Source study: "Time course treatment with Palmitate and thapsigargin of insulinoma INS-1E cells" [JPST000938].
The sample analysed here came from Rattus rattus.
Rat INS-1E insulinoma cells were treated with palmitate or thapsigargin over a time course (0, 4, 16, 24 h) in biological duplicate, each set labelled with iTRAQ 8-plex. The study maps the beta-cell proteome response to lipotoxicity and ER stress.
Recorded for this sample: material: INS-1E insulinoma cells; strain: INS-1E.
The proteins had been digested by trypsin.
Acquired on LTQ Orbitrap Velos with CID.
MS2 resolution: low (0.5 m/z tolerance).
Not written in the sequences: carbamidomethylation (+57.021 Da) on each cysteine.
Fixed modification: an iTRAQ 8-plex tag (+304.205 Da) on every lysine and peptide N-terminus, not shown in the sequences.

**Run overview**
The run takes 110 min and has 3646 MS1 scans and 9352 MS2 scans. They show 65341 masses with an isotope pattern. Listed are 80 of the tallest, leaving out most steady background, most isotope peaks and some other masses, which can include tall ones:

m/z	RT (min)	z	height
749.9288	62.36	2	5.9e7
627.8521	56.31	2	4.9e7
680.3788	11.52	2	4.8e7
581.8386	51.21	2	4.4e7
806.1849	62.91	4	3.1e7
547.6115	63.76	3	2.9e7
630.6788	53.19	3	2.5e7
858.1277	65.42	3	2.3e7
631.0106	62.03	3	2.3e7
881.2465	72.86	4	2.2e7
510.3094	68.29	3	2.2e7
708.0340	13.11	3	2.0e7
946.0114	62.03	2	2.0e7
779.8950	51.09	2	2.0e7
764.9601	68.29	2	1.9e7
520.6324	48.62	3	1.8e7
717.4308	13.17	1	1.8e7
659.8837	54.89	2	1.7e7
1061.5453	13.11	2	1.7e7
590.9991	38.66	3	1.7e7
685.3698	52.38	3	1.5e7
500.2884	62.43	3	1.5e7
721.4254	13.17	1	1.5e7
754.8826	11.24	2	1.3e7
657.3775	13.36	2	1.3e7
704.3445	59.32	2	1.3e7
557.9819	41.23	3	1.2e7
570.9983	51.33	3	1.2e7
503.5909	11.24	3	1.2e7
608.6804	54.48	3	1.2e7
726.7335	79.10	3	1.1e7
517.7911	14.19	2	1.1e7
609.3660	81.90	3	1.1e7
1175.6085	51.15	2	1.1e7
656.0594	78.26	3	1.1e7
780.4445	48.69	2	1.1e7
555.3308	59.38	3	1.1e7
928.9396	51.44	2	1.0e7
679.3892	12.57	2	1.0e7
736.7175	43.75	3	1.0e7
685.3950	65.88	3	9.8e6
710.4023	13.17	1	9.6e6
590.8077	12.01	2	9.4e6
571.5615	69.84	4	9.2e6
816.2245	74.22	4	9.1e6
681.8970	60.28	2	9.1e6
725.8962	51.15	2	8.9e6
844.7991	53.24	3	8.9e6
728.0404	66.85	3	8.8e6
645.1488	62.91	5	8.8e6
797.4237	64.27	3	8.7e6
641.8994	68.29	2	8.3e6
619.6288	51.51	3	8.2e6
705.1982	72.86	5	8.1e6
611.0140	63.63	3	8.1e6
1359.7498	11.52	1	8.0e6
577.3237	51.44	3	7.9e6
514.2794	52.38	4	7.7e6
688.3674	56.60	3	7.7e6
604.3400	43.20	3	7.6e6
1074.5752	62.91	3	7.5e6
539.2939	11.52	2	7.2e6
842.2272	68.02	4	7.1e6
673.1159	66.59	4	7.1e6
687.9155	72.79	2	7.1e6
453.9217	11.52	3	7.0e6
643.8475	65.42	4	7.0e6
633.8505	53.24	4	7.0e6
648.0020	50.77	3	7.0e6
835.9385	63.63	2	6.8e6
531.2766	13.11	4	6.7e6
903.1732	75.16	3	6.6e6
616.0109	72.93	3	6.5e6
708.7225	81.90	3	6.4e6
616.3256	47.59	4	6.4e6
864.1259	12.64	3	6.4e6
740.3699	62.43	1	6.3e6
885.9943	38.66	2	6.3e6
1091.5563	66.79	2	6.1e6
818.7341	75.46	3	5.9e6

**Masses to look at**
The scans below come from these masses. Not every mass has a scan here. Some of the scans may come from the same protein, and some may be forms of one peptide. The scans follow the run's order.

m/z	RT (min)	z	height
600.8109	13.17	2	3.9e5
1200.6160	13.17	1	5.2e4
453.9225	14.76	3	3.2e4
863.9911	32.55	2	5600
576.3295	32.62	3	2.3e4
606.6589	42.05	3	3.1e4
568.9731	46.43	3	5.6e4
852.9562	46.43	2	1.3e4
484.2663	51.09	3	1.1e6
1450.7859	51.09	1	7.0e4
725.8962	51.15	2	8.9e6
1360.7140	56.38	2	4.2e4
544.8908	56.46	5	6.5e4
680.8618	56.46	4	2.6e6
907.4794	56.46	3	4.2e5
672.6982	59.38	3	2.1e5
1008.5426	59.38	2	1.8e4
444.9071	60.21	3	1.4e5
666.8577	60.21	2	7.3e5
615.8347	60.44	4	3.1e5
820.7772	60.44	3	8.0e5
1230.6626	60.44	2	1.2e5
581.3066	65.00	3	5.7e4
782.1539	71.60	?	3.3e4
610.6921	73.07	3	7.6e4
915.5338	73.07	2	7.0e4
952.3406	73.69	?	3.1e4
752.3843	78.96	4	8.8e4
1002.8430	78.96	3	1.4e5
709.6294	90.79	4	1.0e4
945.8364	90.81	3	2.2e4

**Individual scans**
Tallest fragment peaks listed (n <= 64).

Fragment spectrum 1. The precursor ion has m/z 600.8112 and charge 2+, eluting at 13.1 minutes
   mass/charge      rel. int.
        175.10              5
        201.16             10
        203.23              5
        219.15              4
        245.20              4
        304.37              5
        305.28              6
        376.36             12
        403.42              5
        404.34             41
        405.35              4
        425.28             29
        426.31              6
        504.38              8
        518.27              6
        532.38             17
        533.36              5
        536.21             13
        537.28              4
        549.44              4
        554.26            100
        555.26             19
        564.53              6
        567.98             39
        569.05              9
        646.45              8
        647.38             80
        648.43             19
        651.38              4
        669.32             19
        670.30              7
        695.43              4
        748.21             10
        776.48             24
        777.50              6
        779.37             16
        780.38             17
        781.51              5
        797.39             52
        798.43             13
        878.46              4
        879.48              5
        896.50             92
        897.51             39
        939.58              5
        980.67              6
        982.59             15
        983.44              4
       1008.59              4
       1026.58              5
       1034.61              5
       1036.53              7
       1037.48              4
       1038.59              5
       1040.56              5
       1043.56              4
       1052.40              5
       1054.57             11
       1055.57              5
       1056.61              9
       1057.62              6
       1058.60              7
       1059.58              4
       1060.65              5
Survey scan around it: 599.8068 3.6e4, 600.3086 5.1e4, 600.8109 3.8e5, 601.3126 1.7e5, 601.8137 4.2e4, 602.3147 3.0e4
Possible sequences:
- VQDEYSR - 0.99
Source protein: Synaptic vesicle glycoprotein 2A (Sv2a, Q02563, Rattus norvegicus)
Assignments: 554.26 y4, 647.38 b3, 797.39 y6, 404.34 b1, 425.28 y3, 776.48 b4, 648.43 b3 isotope, 555.26 y4 isotope, 669.32 y5, 532.38 b2, 780.38 y6-17, 779.37 y6-18, 536.21 y4-18, 798.43 y6 isotope, 376.36 a1, 504.38 a2, 670.30 y5 isotope, 777.50 b4 isotope, 426.31 y3 isotope, 939.58 b5, 781.51 y6-17 isotope, 175.10 y1, 1026.58 b6, 533.36 b2 isotope, 1008.59 b6-18, 245.20 y2-17, 405.35 b1 isotope, 651.38 y5-18

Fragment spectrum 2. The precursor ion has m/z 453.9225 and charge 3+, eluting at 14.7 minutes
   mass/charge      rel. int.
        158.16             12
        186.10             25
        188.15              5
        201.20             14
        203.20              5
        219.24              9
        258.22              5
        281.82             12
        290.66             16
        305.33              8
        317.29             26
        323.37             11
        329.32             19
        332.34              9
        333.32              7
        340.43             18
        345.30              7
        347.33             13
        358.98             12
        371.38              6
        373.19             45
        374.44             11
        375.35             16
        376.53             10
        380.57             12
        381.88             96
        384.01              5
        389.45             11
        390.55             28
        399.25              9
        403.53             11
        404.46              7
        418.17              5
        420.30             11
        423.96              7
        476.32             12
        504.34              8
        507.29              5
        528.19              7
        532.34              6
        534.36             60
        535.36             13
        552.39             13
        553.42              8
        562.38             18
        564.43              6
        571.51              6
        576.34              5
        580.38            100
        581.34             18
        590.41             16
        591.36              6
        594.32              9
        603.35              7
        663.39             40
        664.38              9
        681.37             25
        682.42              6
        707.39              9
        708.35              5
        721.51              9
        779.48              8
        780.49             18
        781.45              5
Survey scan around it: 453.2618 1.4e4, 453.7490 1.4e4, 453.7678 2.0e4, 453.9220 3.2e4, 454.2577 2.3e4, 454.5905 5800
Possible sequences: unassigned

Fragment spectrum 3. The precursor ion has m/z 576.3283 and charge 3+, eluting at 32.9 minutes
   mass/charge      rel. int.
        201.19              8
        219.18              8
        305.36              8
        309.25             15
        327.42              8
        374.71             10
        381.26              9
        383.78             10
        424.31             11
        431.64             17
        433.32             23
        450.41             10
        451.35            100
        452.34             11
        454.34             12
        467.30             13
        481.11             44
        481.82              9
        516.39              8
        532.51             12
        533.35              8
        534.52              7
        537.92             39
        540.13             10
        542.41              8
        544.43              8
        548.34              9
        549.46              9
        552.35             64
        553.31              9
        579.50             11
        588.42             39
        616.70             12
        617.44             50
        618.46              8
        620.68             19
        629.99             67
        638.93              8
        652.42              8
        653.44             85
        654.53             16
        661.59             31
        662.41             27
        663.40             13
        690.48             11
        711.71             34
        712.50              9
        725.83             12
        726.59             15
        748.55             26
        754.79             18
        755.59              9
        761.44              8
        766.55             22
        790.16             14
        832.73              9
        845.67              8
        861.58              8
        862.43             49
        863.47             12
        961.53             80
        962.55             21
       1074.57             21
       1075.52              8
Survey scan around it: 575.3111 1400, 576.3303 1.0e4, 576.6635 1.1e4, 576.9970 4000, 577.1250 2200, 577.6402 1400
Possible sequences:
- QEQGDVLTTK - 0.99
Source protein: Sortilin-related VPS10 domain containing receptor 2 (Sorcs2, D3ZW09, Rattus norvegicus)
Assignments: 451.35 y1, 653.44 y3, 961.53 b6, 629.99 b9-18^2+, 552.35 y2, 862.43 b5, 481.11 b6^2+, 588.42 b8^2+, 537.92 b7^2+, 748.55 y4-18, 433.32 b1 or y5^2+, 766.55 y4, 1074.57 b7, 962.55 b6 isotope, 431.64 b5^2+, 654.53 y3 isotope, 863.47 b5 isotope, 452.34 y1 isotope, 690.48 b3, 579.50 b8-18^2+, 383.78 y4^2+, 553.31 y2 isotope, 638.93 b9^2+ or y9-18^2+, 544.43 b2-18, 327.42 y3^2+, 1075.52 b7 isotope

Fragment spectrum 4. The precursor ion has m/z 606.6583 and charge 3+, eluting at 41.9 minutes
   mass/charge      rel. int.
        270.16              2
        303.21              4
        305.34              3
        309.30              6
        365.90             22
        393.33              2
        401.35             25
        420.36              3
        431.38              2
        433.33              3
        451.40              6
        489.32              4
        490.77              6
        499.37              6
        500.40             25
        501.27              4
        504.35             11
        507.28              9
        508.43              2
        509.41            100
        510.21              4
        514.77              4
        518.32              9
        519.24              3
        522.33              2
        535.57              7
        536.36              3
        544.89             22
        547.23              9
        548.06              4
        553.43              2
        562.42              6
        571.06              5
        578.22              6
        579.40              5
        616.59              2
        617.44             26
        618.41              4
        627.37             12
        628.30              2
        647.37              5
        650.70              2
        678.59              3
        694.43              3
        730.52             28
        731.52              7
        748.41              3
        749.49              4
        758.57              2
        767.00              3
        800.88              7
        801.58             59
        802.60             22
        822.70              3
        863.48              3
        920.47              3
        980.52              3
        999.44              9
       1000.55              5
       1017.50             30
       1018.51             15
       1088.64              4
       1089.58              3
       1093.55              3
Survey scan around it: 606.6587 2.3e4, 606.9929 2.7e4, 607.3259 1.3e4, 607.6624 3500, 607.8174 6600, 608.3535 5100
Possible sequences:
- QALIAPGDTESQQR - 0.99
Source protein: Talin 2 (Tln2, D3ZA84, Rattus norvegicus)
Assignments: 509.41 y9^2+, 801.58 b5, 1017.50 y9, 730.52 b4, 617.44 b3, 500.40 y9-18^2+ or y4-18, 401.35 b5^2+, 365.90 b4^2+ or y6-18^2+, 544.89 y10^2+, 802.60 b5 isotope, 1018.51 y9 isotope, 504.35 b2, 999.44 y9-18, 518.32 y4, 731.52 b4 isotope, 1000.55 y9-18 isotope, 647.37 y5, 1088.64 y10, 303.21 y2, 618.41 b3 isotope, 748.41 y6, 694.43 b11^2+, 863.48 y7, 920.47 y8, 433.33 b1, 1089.58 y10 isotope, 519.24 y4 isotope, 431.38 y3, 758.57 b12^2+

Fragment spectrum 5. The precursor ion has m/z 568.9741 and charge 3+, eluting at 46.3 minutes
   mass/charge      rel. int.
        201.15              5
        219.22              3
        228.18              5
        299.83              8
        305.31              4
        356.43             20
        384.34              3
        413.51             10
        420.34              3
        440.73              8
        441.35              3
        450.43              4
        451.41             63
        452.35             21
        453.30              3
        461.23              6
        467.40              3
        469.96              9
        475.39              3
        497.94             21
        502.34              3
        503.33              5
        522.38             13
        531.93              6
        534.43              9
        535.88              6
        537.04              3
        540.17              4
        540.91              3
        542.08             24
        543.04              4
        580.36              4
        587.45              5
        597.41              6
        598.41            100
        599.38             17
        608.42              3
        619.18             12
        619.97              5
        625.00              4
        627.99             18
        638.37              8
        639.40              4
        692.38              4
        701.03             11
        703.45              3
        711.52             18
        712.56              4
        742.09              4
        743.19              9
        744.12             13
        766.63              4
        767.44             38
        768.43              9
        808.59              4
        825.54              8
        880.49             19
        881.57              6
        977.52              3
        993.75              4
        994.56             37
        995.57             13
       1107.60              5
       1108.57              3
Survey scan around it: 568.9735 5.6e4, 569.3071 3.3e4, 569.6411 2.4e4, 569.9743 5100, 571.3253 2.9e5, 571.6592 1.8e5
Possible sequences:
- M(ox)DAELNIM(ox)K - 0.99
Source protein: Crystallin beta-gamma domain containing 3 (Crybg3, M0RDY6, Rattus norvegicus)
Assignments: 598.41 y2, 451.41 y1, 767.44 b4, 994.56 b6, 497.94 b6^2+, 356.43 y3^2+, 880.49 b5, 711.52 y3, 599.38 y2 isotope, 995.57 b6 isotope, 413.51 y4^2+, 469.96 y5^2+, 534.43 y6^2+, 768.43 b4 isotope, 825.54 y4, 299.83 y2^2+, 638.37 b3, 881.57 b5 isotope, 1107.60 b7, 712.56 y3 isotope, 639.40 b3 isotope, 384.34 b4^2+, 1108.57 b7 isotope, 977.52 b6-17

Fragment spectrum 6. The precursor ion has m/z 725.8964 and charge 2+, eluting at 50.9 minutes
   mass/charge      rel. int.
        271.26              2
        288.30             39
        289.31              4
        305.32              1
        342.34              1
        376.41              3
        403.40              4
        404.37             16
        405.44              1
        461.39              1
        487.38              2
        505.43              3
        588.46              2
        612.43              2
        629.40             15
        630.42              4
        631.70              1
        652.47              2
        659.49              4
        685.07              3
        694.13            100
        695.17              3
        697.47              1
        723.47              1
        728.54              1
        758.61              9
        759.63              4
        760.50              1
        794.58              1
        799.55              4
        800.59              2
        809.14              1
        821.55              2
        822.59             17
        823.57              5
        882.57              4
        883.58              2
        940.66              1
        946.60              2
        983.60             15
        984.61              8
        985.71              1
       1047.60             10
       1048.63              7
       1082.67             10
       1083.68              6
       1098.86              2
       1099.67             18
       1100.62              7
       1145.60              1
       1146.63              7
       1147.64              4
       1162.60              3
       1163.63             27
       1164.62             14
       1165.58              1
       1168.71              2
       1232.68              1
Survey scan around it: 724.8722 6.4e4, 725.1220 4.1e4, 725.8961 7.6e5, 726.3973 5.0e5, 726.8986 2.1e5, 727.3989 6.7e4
Possible sequences:
- VTM(ox)AVPEDLR - 0.99
Source protein: FMR1 autosomal homolog 2 (Fxr2, A0A8J8YNR6, Rattus norvegicus)
Assignments: 288.30 y2, 1163.63 b8, 822.59 b5, 404.37 b1, 629.40 y5, 1164.62 b8 isotope, 1047.60 y9, 1048.63 b7, 1146.63 b8-17, 823.57 b5 isotope, 1147.64 b8-17 isotope, 630.42 y5 isotope, 799.55 y7, 403.40 y3, 376.41 a1, 505.43 b2, 946.60 y8, 652.47 b3, 800.59 y7 isotope, 405.44 b1 isotope

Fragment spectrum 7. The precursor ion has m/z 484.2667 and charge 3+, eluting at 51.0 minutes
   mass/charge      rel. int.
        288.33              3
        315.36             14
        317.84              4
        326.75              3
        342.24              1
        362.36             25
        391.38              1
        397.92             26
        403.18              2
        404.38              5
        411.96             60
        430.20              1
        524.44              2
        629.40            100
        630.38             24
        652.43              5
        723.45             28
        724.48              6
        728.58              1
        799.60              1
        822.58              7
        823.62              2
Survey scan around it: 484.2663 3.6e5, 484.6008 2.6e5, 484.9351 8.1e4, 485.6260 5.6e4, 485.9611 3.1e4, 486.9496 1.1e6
Same neutral mass as scan 6, in a different charge state and at about the same time. Recurring here: scan 6's b1, b3, b5, y2, y5 and y7.
Possible sequences:
- VTM(ox)AVPEDLR - 0.99
Source protein: FMR1 autosomal homolog 2 (Fxr2, A0A8J8YNR6, Rattus norvegicus)
Assignments: 629.40 y5, 411.96 b5^2+, 723.45 b4, 362.36 b4^2+, 630.38 y5 isotope, 315.36 y5^2+, 822.58 b5, 724.48 b4 isotope, 404.38 b1, 652.43 b3, 326.75 b3^2+, 288.33 y2, 524.44 y9^2+, 823.62 b5 isotope, 728.58 y6, 799.60 y7

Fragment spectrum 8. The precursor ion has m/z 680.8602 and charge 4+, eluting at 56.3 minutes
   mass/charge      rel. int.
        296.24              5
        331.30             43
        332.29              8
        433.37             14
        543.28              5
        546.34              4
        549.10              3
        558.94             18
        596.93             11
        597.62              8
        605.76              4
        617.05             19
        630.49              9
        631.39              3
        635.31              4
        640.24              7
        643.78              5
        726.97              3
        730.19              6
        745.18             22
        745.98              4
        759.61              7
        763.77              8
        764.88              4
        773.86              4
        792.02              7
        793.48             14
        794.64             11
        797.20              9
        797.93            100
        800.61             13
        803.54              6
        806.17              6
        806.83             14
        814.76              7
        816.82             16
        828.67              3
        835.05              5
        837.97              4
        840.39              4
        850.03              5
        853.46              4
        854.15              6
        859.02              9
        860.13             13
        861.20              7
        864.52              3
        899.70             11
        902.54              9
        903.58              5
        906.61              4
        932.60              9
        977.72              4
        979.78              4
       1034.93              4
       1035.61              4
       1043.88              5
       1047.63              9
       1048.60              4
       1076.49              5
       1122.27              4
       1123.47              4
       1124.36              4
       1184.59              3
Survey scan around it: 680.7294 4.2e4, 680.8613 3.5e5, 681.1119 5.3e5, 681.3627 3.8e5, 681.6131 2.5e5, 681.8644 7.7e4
Possible sequences:
- QLQEEDRGIDRVAIYSPDGVR - 0.99
Source protein: Calcium uniporter protein (Mcu, A6K3V1, Rattus norvegicus)
Assignments: 331.30 y3, 745.18 b10^2+, 617.05 y11^2+, 558.94 y15^3+, 816.82 b19^3+, 793.48 y7, 433.37 b1, 630.49 y6, 1047.63 b6, 932.60 b5, 763.77 y20^3+, 759.61 y14^2+, 803.54 b4, 543.28 y5, 546.34 b2, 977.72 y9, 906.61 y8, 1048.60 b6 isotope, 631.39 y6 isotope

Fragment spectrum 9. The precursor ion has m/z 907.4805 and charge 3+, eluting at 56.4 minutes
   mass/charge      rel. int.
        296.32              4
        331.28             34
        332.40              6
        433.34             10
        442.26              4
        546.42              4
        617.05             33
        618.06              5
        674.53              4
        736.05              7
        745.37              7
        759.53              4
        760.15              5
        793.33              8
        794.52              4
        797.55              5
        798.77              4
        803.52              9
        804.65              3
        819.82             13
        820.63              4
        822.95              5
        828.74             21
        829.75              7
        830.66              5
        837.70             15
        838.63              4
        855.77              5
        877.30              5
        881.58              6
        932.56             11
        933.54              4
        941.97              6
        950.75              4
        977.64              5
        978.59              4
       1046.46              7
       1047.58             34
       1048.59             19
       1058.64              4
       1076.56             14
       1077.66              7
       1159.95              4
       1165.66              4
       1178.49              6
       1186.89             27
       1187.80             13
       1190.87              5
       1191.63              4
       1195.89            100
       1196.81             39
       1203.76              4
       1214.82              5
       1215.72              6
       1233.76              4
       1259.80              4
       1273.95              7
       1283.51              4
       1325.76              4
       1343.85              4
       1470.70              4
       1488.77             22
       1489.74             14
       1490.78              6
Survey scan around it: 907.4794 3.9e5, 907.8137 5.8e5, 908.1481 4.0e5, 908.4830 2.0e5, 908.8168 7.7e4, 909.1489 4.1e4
The same neutral mass as scan 8, at another charge and at about the same time. The peaks in common include scan 8's b4, b5, b6, y3, y7, y9, y11^2+ and y14^2+.
Possible sequences:
- QLQEEDRGIDRVAIYSPDGVR - 0.99
Source protein: Calcium uniporter protein (Mcu, A6K3V1, Rattus norvegicus)
Assignments: 1195.89 b18^2+, 331.28 y3, 1047.58 b6, 617.05 y11^2+, 1186.89 b18-18^2+, 1488.77 b10, 828.74 y15-18^2+, 1048.59 b6 isotope, 837.70 y15^2+, 1489.74 b10 isotope, 1076.56 y10, 932.56 b5, 433.34 b1, 803.52 b4, 793.33 y7, 1077.66 y10 isotope, 1273.95 b20^2+, 977.64 y9, 822.95 b11^2+, 1058.64 y10-18, 1203.76 b7, 978.59 y9 isotope, 759.53 y14^2+, 794.52 y7 isotope, 546.42 b2, 933.54 b5 isotope, 804.65 b4 isotope

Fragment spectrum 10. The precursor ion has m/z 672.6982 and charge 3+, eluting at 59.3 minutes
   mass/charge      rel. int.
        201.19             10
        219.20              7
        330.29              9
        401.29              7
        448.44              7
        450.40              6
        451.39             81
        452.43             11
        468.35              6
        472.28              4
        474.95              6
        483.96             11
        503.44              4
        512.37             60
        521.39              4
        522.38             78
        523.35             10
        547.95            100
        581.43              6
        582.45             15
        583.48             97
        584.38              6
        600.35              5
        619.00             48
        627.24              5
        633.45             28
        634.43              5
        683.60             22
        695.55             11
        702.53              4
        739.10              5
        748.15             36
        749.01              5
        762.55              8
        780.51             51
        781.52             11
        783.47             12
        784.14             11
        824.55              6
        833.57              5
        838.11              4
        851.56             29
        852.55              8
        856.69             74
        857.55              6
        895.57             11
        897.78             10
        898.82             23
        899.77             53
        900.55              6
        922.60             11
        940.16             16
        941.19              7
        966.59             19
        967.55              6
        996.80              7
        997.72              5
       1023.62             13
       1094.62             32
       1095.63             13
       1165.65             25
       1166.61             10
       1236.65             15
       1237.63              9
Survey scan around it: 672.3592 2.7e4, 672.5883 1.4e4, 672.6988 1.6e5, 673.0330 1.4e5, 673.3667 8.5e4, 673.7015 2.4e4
Possible sequences:
- YLNEAAGAAAEEAK - 0.99
Source protein: 5'-3' exoribonuclease 1 (Xrn1, D4ABN8, Rattus norvegicus)
Assignments: 547.95 b8^2+, 583.48 b9^2+, 451.39 y1, 522.38 y2, 512.37 b7^2+, 780.51 y4, 619.00 b10^2+, 748.15 b12^2+, 1094.62 b8, 851.56 y5, 633.45 y3-18, 1165.65 b9, 683.60 b11^2+, 966.59 b6, 1236.65 b10, 1095.63 b8 isotope, 1023.62 b7, 783.47 b13^2+, 781.52 y4 isotope, 483.96 b6^2+, 922.60 y6, 452.43 y1 isotope, 695.55 b3, 895.57 b5, 1166.61 b9 isotope, 523.35 y2 isotope, 1237.63 b10 isotope, 852.55 y5 isotope, 762.55 y4-18, 468.35 b1, 824.55 b4, 581.43 b2, 967.55 b6 isotope, 739.10 b12-18^2+, 833.57 y5-18, 503.44 b7-18^2+

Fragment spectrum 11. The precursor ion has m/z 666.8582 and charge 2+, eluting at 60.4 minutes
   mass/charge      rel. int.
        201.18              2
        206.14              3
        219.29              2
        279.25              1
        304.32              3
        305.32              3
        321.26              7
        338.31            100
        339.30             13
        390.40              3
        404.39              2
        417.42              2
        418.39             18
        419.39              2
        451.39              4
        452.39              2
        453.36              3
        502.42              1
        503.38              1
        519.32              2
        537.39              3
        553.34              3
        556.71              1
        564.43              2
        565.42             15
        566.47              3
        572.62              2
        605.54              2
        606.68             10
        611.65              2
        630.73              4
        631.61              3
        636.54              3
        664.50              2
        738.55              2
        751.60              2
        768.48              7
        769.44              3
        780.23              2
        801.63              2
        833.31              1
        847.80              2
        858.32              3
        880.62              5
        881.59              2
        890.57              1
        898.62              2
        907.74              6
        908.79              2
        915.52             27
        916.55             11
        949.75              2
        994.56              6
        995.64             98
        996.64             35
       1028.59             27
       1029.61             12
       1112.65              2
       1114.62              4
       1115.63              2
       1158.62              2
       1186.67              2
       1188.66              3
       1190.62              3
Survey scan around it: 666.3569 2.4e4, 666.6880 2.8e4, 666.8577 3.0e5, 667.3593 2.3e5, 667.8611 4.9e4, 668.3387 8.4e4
Possible sequences:
- LFVSEDYR - 0.99
Source protein: Crystallin beta-gamma domain containing 3 (Crybg3, M0RDY6, Rattus norvegicus)
Assignments: 338.31 y2, 995.64 b6, 996.64 b6 isotope, 915.52 y7, 418.39 b1, 565.42 b2, 916.55 y7 isotope, 768.48 y6, 321.26 y2-17, 880.62 b5, 453.36 y3, 636.54 a3, 390.40 a1, 537.39 a2, 769.44 y6 isotope, 566.47 b2 isotope, 419.39 b1 isotope, 751.60 b4, 881.59 b5 isotope

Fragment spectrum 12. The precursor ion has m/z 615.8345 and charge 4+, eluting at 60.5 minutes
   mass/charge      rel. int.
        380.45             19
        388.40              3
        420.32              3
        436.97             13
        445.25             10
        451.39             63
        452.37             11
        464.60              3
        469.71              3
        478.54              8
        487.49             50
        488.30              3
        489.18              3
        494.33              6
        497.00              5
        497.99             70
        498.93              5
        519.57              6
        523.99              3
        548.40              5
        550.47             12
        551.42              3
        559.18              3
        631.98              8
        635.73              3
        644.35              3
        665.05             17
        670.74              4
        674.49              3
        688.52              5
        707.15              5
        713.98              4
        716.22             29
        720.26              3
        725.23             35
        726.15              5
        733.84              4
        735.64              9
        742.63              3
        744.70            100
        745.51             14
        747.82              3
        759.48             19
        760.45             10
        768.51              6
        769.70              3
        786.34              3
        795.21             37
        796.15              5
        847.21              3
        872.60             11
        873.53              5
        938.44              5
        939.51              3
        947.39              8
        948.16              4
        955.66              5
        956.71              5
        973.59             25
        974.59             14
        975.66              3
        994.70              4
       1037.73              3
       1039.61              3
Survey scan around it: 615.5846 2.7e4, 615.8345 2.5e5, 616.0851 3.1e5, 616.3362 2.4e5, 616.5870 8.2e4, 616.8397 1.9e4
Possible sequences:
- DGPNALTPPPTTPEW(diox)VK - 0.90
Source protein: Sodium/potassium-transporting ATPase subunit alpha-1 (Atp1a1, P06685, Rattus norvegicus) (or a close relative)
Assignments: 744.70 y10^2+, 497.99 y5^2+, 451.39 y1, 487.49 b7^2+, 795.21 y11^2+, 725.23 b12-18^2+, 973.59 b7, 380.45 b5^2+, 759.48 b5, 974.59 b7 isotope, 436.97 b6^2+, 550.47 y2, 452.37 y1 isotope, 872.60 b6, 760.45 b5 isotope, 735.64 y10-18^2+, 768.51 y3, 688.52 b4, 873.53 b6 isotope, 994.70 y5, 551.42 y2 isotope, 769.70 y3 isotope, 420.32 b1

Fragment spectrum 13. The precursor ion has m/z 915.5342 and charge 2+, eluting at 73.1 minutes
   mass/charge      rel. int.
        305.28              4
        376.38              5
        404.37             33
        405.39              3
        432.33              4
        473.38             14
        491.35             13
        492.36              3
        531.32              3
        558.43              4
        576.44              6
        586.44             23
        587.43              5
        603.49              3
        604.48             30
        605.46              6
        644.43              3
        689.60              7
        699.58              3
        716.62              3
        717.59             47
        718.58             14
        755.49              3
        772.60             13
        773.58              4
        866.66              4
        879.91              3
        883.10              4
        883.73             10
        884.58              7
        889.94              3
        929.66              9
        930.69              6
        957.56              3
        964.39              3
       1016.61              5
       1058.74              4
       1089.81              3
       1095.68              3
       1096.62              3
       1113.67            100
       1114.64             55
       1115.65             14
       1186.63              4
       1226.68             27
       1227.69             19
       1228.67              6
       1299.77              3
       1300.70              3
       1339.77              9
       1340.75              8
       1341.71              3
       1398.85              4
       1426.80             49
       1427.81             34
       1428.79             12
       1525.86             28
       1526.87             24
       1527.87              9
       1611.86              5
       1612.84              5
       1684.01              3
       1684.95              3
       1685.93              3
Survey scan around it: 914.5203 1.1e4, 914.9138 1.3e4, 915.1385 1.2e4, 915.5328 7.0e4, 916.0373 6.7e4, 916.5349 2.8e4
Possible sequences:
- VSLLPDEQIVGISR - 0.99
Source protein: Synaptotagmin-12 (Syt12, P97610, Rattus norvegicus)
Assignments: 1113.67 y10, 1114.64 y10 isotope, 1426.80 y13, 717.59 b4, 1427.81 y13 isotope, 404.37 b1, 604.48 b3, 1226.68 y11, 586.44 b3-18, 1227.69 y11 isotope, 473.38 b2-18, 718.58 b4 isotope, 772.60 y7, 491.35 b2, 1339.77 y12, 929.66 b6, 1340.75 y12 isotope, 689.60 a4, 576.44 a3, 930.69 b6 isotope, 605.46 b3 isotope, 376.38 a1, 1016.61 y9, 773.58 y7 isotope, 1058.74 b7, 1186.63 b8, 1398.85 b10, 432.33 y4, 405.39 b1 isotope, 1096.62 y10-17, 531.32 y5, 1299.77 b9, 644.43 y6, 755.49 y7-17, 1095.68 y10-18, 699.58 b4-18, 1300.70 b9 isotope, 492.36 b2 isotope

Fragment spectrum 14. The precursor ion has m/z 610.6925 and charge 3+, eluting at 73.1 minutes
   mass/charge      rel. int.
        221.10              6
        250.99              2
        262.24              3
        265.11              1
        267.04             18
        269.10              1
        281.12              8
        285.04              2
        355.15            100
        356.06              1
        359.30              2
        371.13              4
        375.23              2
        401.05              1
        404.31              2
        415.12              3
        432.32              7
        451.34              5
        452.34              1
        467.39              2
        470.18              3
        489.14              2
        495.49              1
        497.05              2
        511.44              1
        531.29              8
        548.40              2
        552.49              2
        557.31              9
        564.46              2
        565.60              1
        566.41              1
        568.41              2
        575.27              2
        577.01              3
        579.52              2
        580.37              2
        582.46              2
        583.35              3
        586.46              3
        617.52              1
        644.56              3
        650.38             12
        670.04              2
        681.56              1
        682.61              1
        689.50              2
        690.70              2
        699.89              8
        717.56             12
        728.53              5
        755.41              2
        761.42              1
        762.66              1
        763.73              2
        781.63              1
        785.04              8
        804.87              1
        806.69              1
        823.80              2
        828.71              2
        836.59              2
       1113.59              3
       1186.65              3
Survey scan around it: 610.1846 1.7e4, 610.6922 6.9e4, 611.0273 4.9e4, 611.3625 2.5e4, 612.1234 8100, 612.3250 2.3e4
The same neutral mass as scan 13, at another charge and at about the same time. Shared peaks include scan 13's b4, b8, y4, y5, y6 and y10.
Possible sequences:
- VSLLPDEQIVGISR - 0.99
Source protein: Synaptotagmin-12 (Syt12, P97610, Rattus norvegicus)
Assignments: 650.38 b9^2+, 717.56 b4, 557.31 y10^2+, 785.04 b12^2+, 531.29 y5, 699.89 b10^2+, 432.32 y4, 728.53 b11^2+, 451.34 y8^2+, 1186.65 b8, 1113.59 y10, 644.56 y6, 586.46 b3-18, 262.24 y2, 375.23 y3, 828.71 b13^2+, 548.40 y10-18^2+

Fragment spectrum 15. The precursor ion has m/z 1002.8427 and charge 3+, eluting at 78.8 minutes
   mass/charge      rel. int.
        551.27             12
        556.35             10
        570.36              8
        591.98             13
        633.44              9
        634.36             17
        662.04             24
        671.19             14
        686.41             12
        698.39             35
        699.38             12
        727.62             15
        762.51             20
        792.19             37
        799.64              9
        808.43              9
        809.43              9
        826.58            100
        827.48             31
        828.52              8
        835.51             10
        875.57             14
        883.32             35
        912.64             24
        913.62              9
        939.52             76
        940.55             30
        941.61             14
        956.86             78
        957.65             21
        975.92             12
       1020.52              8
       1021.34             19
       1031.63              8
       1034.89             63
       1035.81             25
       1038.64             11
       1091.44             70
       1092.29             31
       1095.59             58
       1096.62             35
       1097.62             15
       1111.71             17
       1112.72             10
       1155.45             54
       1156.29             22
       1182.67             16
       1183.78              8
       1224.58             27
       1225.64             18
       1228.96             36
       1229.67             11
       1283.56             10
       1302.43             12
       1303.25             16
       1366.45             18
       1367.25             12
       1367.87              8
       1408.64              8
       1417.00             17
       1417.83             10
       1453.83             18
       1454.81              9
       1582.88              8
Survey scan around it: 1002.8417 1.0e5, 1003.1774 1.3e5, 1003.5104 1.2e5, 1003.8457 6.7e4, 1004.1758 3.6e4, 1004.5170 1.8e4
Possible sequences:
- HEDLLAQATGIESLEGVLQM(ox)M(ox)QTR - 0.99
Source protein: Conserved oligomeric Golgi complex subunit 5 (Cog5, A0A8I6G993, Rattus norvegicus)
Assignments: 826.58 y6, 956.86 b15^2+, 939.52 y7, 1091.44 b18^2+, 1034.89 b17^2+, 1095.59 y9, 1155.45 b19^2+, 792.19 b12^2+, 1228.96 b20^2+, 698.39 y5, 1096.62 y9 isotope, 827.48 y6 isotope, 940.55 y7 isotope, 1224.58 y10, 912.64 b5, 1453.83 b11, 1366.45 b22^2+, 1225.64 y10 isotope, 1111.71 b7, 1417.00 b23^2+, 1182.67 b8, 727.62 b11^2+, 671.19 b10^2+, 591.98 b8^2+, 699.38 y5 isotope, 686.41 b3, 551.27 y4, 1302.43 b21^2+, 1038.64 y8, 835.51 b13^2+, 556.35 b7^2+, 1112.72 b7 isotope, 809.43 y6-17, 913.62 b5 isotope, 1454.81 b11 isotope, 808.43 y6-18, 799.64 b4, 1582.88 b12, 1183.78 b8 isotope, 1020.52 y8-18

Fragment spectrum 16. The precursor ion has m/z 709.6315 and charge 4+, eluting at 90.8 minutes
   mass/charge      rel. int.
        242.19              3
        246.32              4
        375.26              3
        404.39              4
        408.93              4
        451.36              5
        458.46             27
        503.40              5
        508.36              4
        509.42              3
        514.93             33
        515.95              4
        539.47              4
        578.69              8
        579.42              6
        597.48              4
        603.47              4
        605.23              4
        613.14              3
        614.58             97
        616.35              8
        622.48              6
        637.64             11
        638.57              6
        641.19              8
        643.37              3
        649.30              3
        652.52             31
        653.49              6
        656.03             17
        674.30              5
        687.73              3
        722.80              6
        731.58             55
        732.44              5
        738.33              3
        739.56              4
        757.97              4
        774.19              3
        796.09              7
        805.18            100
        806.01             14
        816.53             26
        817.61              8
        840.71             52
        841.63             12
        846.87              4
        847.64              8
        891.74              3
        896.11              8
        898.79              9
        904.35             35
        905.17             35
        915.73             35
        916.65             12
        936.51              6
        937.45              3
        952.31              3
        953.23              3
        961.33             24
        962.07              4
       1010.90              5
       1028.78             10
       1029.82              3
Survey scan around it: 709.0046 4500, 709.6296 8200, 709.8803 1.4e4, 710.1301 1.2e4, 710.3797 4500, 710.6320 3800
Possible sequences:
- VVLAEVIQAFSAPENAVRM(ox)DEAR - 0.99
Source protein: Protein C10 (Grcc10, A6ILJ7, Rattus norvegicus)
Assignments: 805.18 y14^2+, 614.58 b9^2+, 731.58 y13^2+ or b11^2+, 840.71 y15^2+, 915.73 b6, 904.35 y16^2+, 514.93 b7^2+, 652.52 y11^2+, 458.46 b6^2+, 816.53 b5, 961.33 y17^2+, 916.65 b6 isotope, 637.64 y5, 1028.78 b7, 616.35 b3, 817.61 b5 isotope, 638.57 y5 isotope, 503.40 b2, 246.32 y2, 404.39 b1, 375.26 y3, 1029.82 b7 isotope

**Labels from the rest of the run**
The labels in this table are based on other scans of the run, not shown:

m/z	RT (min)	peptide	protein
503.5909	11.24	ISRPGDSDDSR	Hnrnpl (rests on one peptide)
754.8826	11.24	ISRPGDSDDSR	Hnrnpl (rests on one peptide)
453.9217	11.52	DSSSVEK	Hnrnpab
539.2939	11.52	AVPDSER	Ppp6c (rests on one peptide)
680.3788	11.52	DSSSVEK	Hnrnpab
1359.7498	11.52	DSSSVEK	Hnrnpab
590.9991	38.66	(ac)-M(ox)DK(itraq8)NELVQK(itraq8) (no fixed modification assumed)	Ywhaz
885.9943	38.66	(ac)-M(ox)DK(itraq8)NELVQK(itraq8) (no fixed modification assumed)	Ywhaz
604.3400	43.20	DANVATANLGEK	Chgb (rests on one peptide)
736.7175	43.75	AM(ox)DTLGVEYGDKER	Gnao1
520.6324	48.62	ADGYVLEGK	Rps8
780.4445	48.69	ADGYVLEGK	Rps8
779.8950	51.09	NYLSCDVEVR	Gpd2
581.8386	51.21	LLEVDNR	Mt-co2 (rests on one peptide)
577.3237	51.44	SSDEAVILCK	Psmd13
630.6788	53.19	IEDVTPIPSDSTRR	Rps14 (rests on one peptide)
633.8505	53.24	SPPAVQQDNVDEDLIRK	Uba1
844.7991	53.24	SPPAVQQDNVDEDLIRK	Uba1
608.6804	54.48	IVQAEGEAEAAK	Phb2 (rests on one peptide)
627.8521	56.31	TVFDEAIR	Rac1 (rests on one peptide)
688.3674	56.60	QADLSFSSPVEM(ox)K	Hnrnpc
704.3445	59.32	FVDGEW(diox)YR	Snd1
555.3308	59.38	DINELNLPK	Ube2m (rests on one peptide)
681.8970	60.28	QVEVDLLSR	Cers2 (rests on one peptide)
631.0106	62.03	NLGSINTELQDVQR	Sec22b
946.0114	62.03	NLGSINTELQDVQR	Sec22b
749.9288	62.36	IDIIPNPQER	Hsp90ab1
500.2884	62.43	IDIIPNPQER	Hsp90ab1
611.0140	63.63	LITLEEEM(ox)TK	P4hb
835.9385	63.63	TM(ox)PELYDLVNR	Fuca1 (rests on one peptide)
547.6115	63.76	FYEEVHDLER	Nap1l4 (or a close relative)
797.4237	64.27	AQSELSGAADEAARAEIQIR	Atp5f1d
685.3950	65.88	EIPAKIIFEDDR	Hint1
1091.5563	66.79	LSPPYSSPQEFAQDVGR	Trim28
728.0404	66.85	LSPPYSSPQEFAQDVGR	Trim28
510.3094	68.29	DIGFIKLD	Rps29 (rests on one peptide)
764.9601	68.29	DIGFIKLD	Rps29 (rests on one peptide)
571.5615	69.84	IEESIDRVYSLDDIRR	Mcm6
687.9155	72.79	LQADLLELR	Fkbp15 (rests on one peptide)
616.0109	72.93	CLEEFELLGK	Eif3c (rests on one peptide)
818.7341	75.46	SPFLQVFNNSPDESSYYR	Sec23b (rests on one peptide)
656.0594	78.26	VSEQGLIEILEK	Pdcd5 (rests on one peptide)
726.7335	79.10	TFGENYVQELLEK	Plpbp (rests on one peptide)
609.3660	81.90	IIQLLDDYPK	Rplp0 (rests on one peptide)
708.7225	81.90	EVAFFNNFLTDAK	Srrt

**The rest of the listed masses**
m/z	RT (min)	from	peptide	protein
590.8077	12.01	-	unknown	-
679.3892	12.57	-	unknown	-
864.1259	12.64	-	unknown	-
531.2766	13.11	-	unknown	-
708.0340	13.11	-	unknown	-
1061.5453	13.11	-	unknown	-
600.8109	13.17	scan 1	VQDEYSR	Sv2a
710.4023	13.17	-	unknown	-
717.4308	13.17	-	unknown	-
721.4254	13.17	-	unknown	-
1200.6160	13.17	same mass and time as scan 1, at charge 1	VQDEYSR	Sv2a
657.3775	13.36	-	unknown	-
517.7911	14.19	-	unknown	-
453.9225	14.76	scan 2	unknown	-
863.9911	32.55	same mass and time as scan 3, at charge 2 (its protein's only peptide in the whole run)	QEQGDVLTTK	Sorcs2 (rests on one peptide)
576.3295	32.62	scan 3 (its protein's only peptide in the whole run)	QEQGDVLTTK	Sorcs2 (rests on one peptide)
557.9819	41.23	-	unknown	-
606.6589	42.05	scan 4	QALIAPGDTESQQR	Tln2
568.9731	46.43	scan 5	M(ox)DAELNIM(ox)K	Crybg3
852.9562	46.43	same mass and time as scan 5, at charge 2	M(ox)DAELNIM(ox)K	Crybg3
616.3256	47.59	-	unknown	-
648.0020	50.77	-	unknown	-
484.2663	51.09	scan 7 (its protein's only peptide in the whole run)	VTM(ox)AVPEDLR	Fxr2 (rests on one peptide)
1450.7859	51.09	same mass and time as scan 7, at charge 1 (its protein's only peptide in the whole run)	VTM(ox)AVPEDLR	Fxr2 (rests on one peptide)
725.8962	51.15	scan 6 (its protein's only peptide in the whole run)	VTM(ox)AVPEDLR	Fxr2 (rests on one peptide)
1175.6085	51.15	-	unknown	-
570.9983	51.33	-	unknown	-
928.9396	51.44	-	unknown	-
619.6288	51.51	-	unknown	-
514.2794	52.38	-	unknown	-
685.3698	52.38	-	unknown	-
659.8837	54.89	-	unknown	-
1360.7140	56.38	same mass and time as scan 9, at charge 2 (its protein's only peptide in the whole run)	QLQEEDRGIDRVAIYSPDGVR	Mcu (rests on one peptide)
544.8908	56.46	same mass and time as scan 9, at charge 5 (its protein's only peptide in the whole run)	QLQEEDRGIDRVAIYSPDGVR	Mcu (rests on one peptide)
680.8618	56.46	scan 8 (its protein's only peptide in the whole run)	QLQEEDRGIDRVAIYSPDGVR	Mcu (rests on one peptide)
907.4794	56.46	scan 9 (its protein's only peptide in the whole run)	QLQEEDRGIDRVAIYSPDGVR	Mcu (rests on one peptide)
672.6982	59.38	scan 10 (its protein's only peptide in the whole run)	YLNEAAGAAAEEAK	Xrn1 (rests on one peptide)
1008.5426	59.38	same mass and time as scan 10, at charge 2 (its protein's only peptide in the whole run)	YLNEAAGAAAEEAK	Xrn1 (rests on one peptide)
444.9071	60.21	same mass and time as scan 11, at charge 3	LFVSEDYR	Crybg3
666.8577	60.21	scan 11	LFVSEDYR	Crybg3
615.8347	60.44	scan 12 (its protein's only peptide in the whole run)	DGPNALTPPPTTPEW(diox)VK	Atp1a1 (or a close relative) (rests on one peptide)
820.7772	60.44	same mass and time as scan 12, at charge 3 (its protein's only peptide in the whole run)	DGPNALTPPPTTPEW(diox)VK	Atp1a1 (or a close relative) (rests on one peptide)
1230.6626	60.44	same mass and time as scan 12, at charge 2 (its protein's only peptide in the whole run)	DGPNALTPPPTTPEW(diox)VK	Atp1a1 (or a close relative) (rests on one peptide)
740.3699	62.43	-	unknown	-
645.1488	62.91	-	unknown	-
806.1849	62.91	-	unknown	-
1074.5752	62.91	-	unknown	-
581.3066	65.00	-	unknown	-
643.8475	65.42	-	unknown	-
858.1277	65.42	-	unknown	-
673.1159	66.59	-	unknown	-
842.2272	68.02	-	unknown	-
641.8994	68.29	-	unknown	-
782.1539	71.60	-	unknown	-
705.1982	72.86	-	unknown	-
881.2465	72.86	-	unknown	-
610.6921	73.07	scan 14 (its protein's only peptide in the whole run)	VSLLPDEQIVGISR	Syt12 (rests on one peptide)
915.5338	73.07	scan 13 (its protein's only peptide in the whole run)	VSLLPDEQIVGISR	Syt12 (rests on one peptide)
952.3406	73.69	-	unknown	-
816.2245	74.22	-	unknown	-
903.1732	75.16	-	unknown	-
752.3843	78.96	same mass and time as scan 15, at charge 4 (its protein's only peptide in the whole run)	HEDLLAQATGIESLEGVLQM(ox)M(ox)QTR	Cog5 (rests on one peptide)
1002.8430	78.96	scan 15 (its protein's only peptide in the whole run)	HEDLLAQATGIESLEGVLQM(ox)M(ox)QTR	Cog5 (rests on one peptide)
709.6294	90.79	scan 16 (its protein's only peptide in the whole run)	VVLAEVIQAFSAPENAVRM(ox)DEAR	Grcc10 (rests on one peptide)
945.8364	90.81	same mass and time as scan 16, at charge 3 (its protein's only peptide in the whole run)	VVLAEVIQAFSAPENAVRM(ox)DEAR	Grcc10 (rests on one peptide)

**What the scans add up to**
- Scans 5 and 11: 2 peptides of Crystallin beta-gamma domain containing 3 (Crybg3, M0RDY6, Rattus norvegicus). These scans cover residues 1423-1430 and 1554-1562 of its 2952 residues.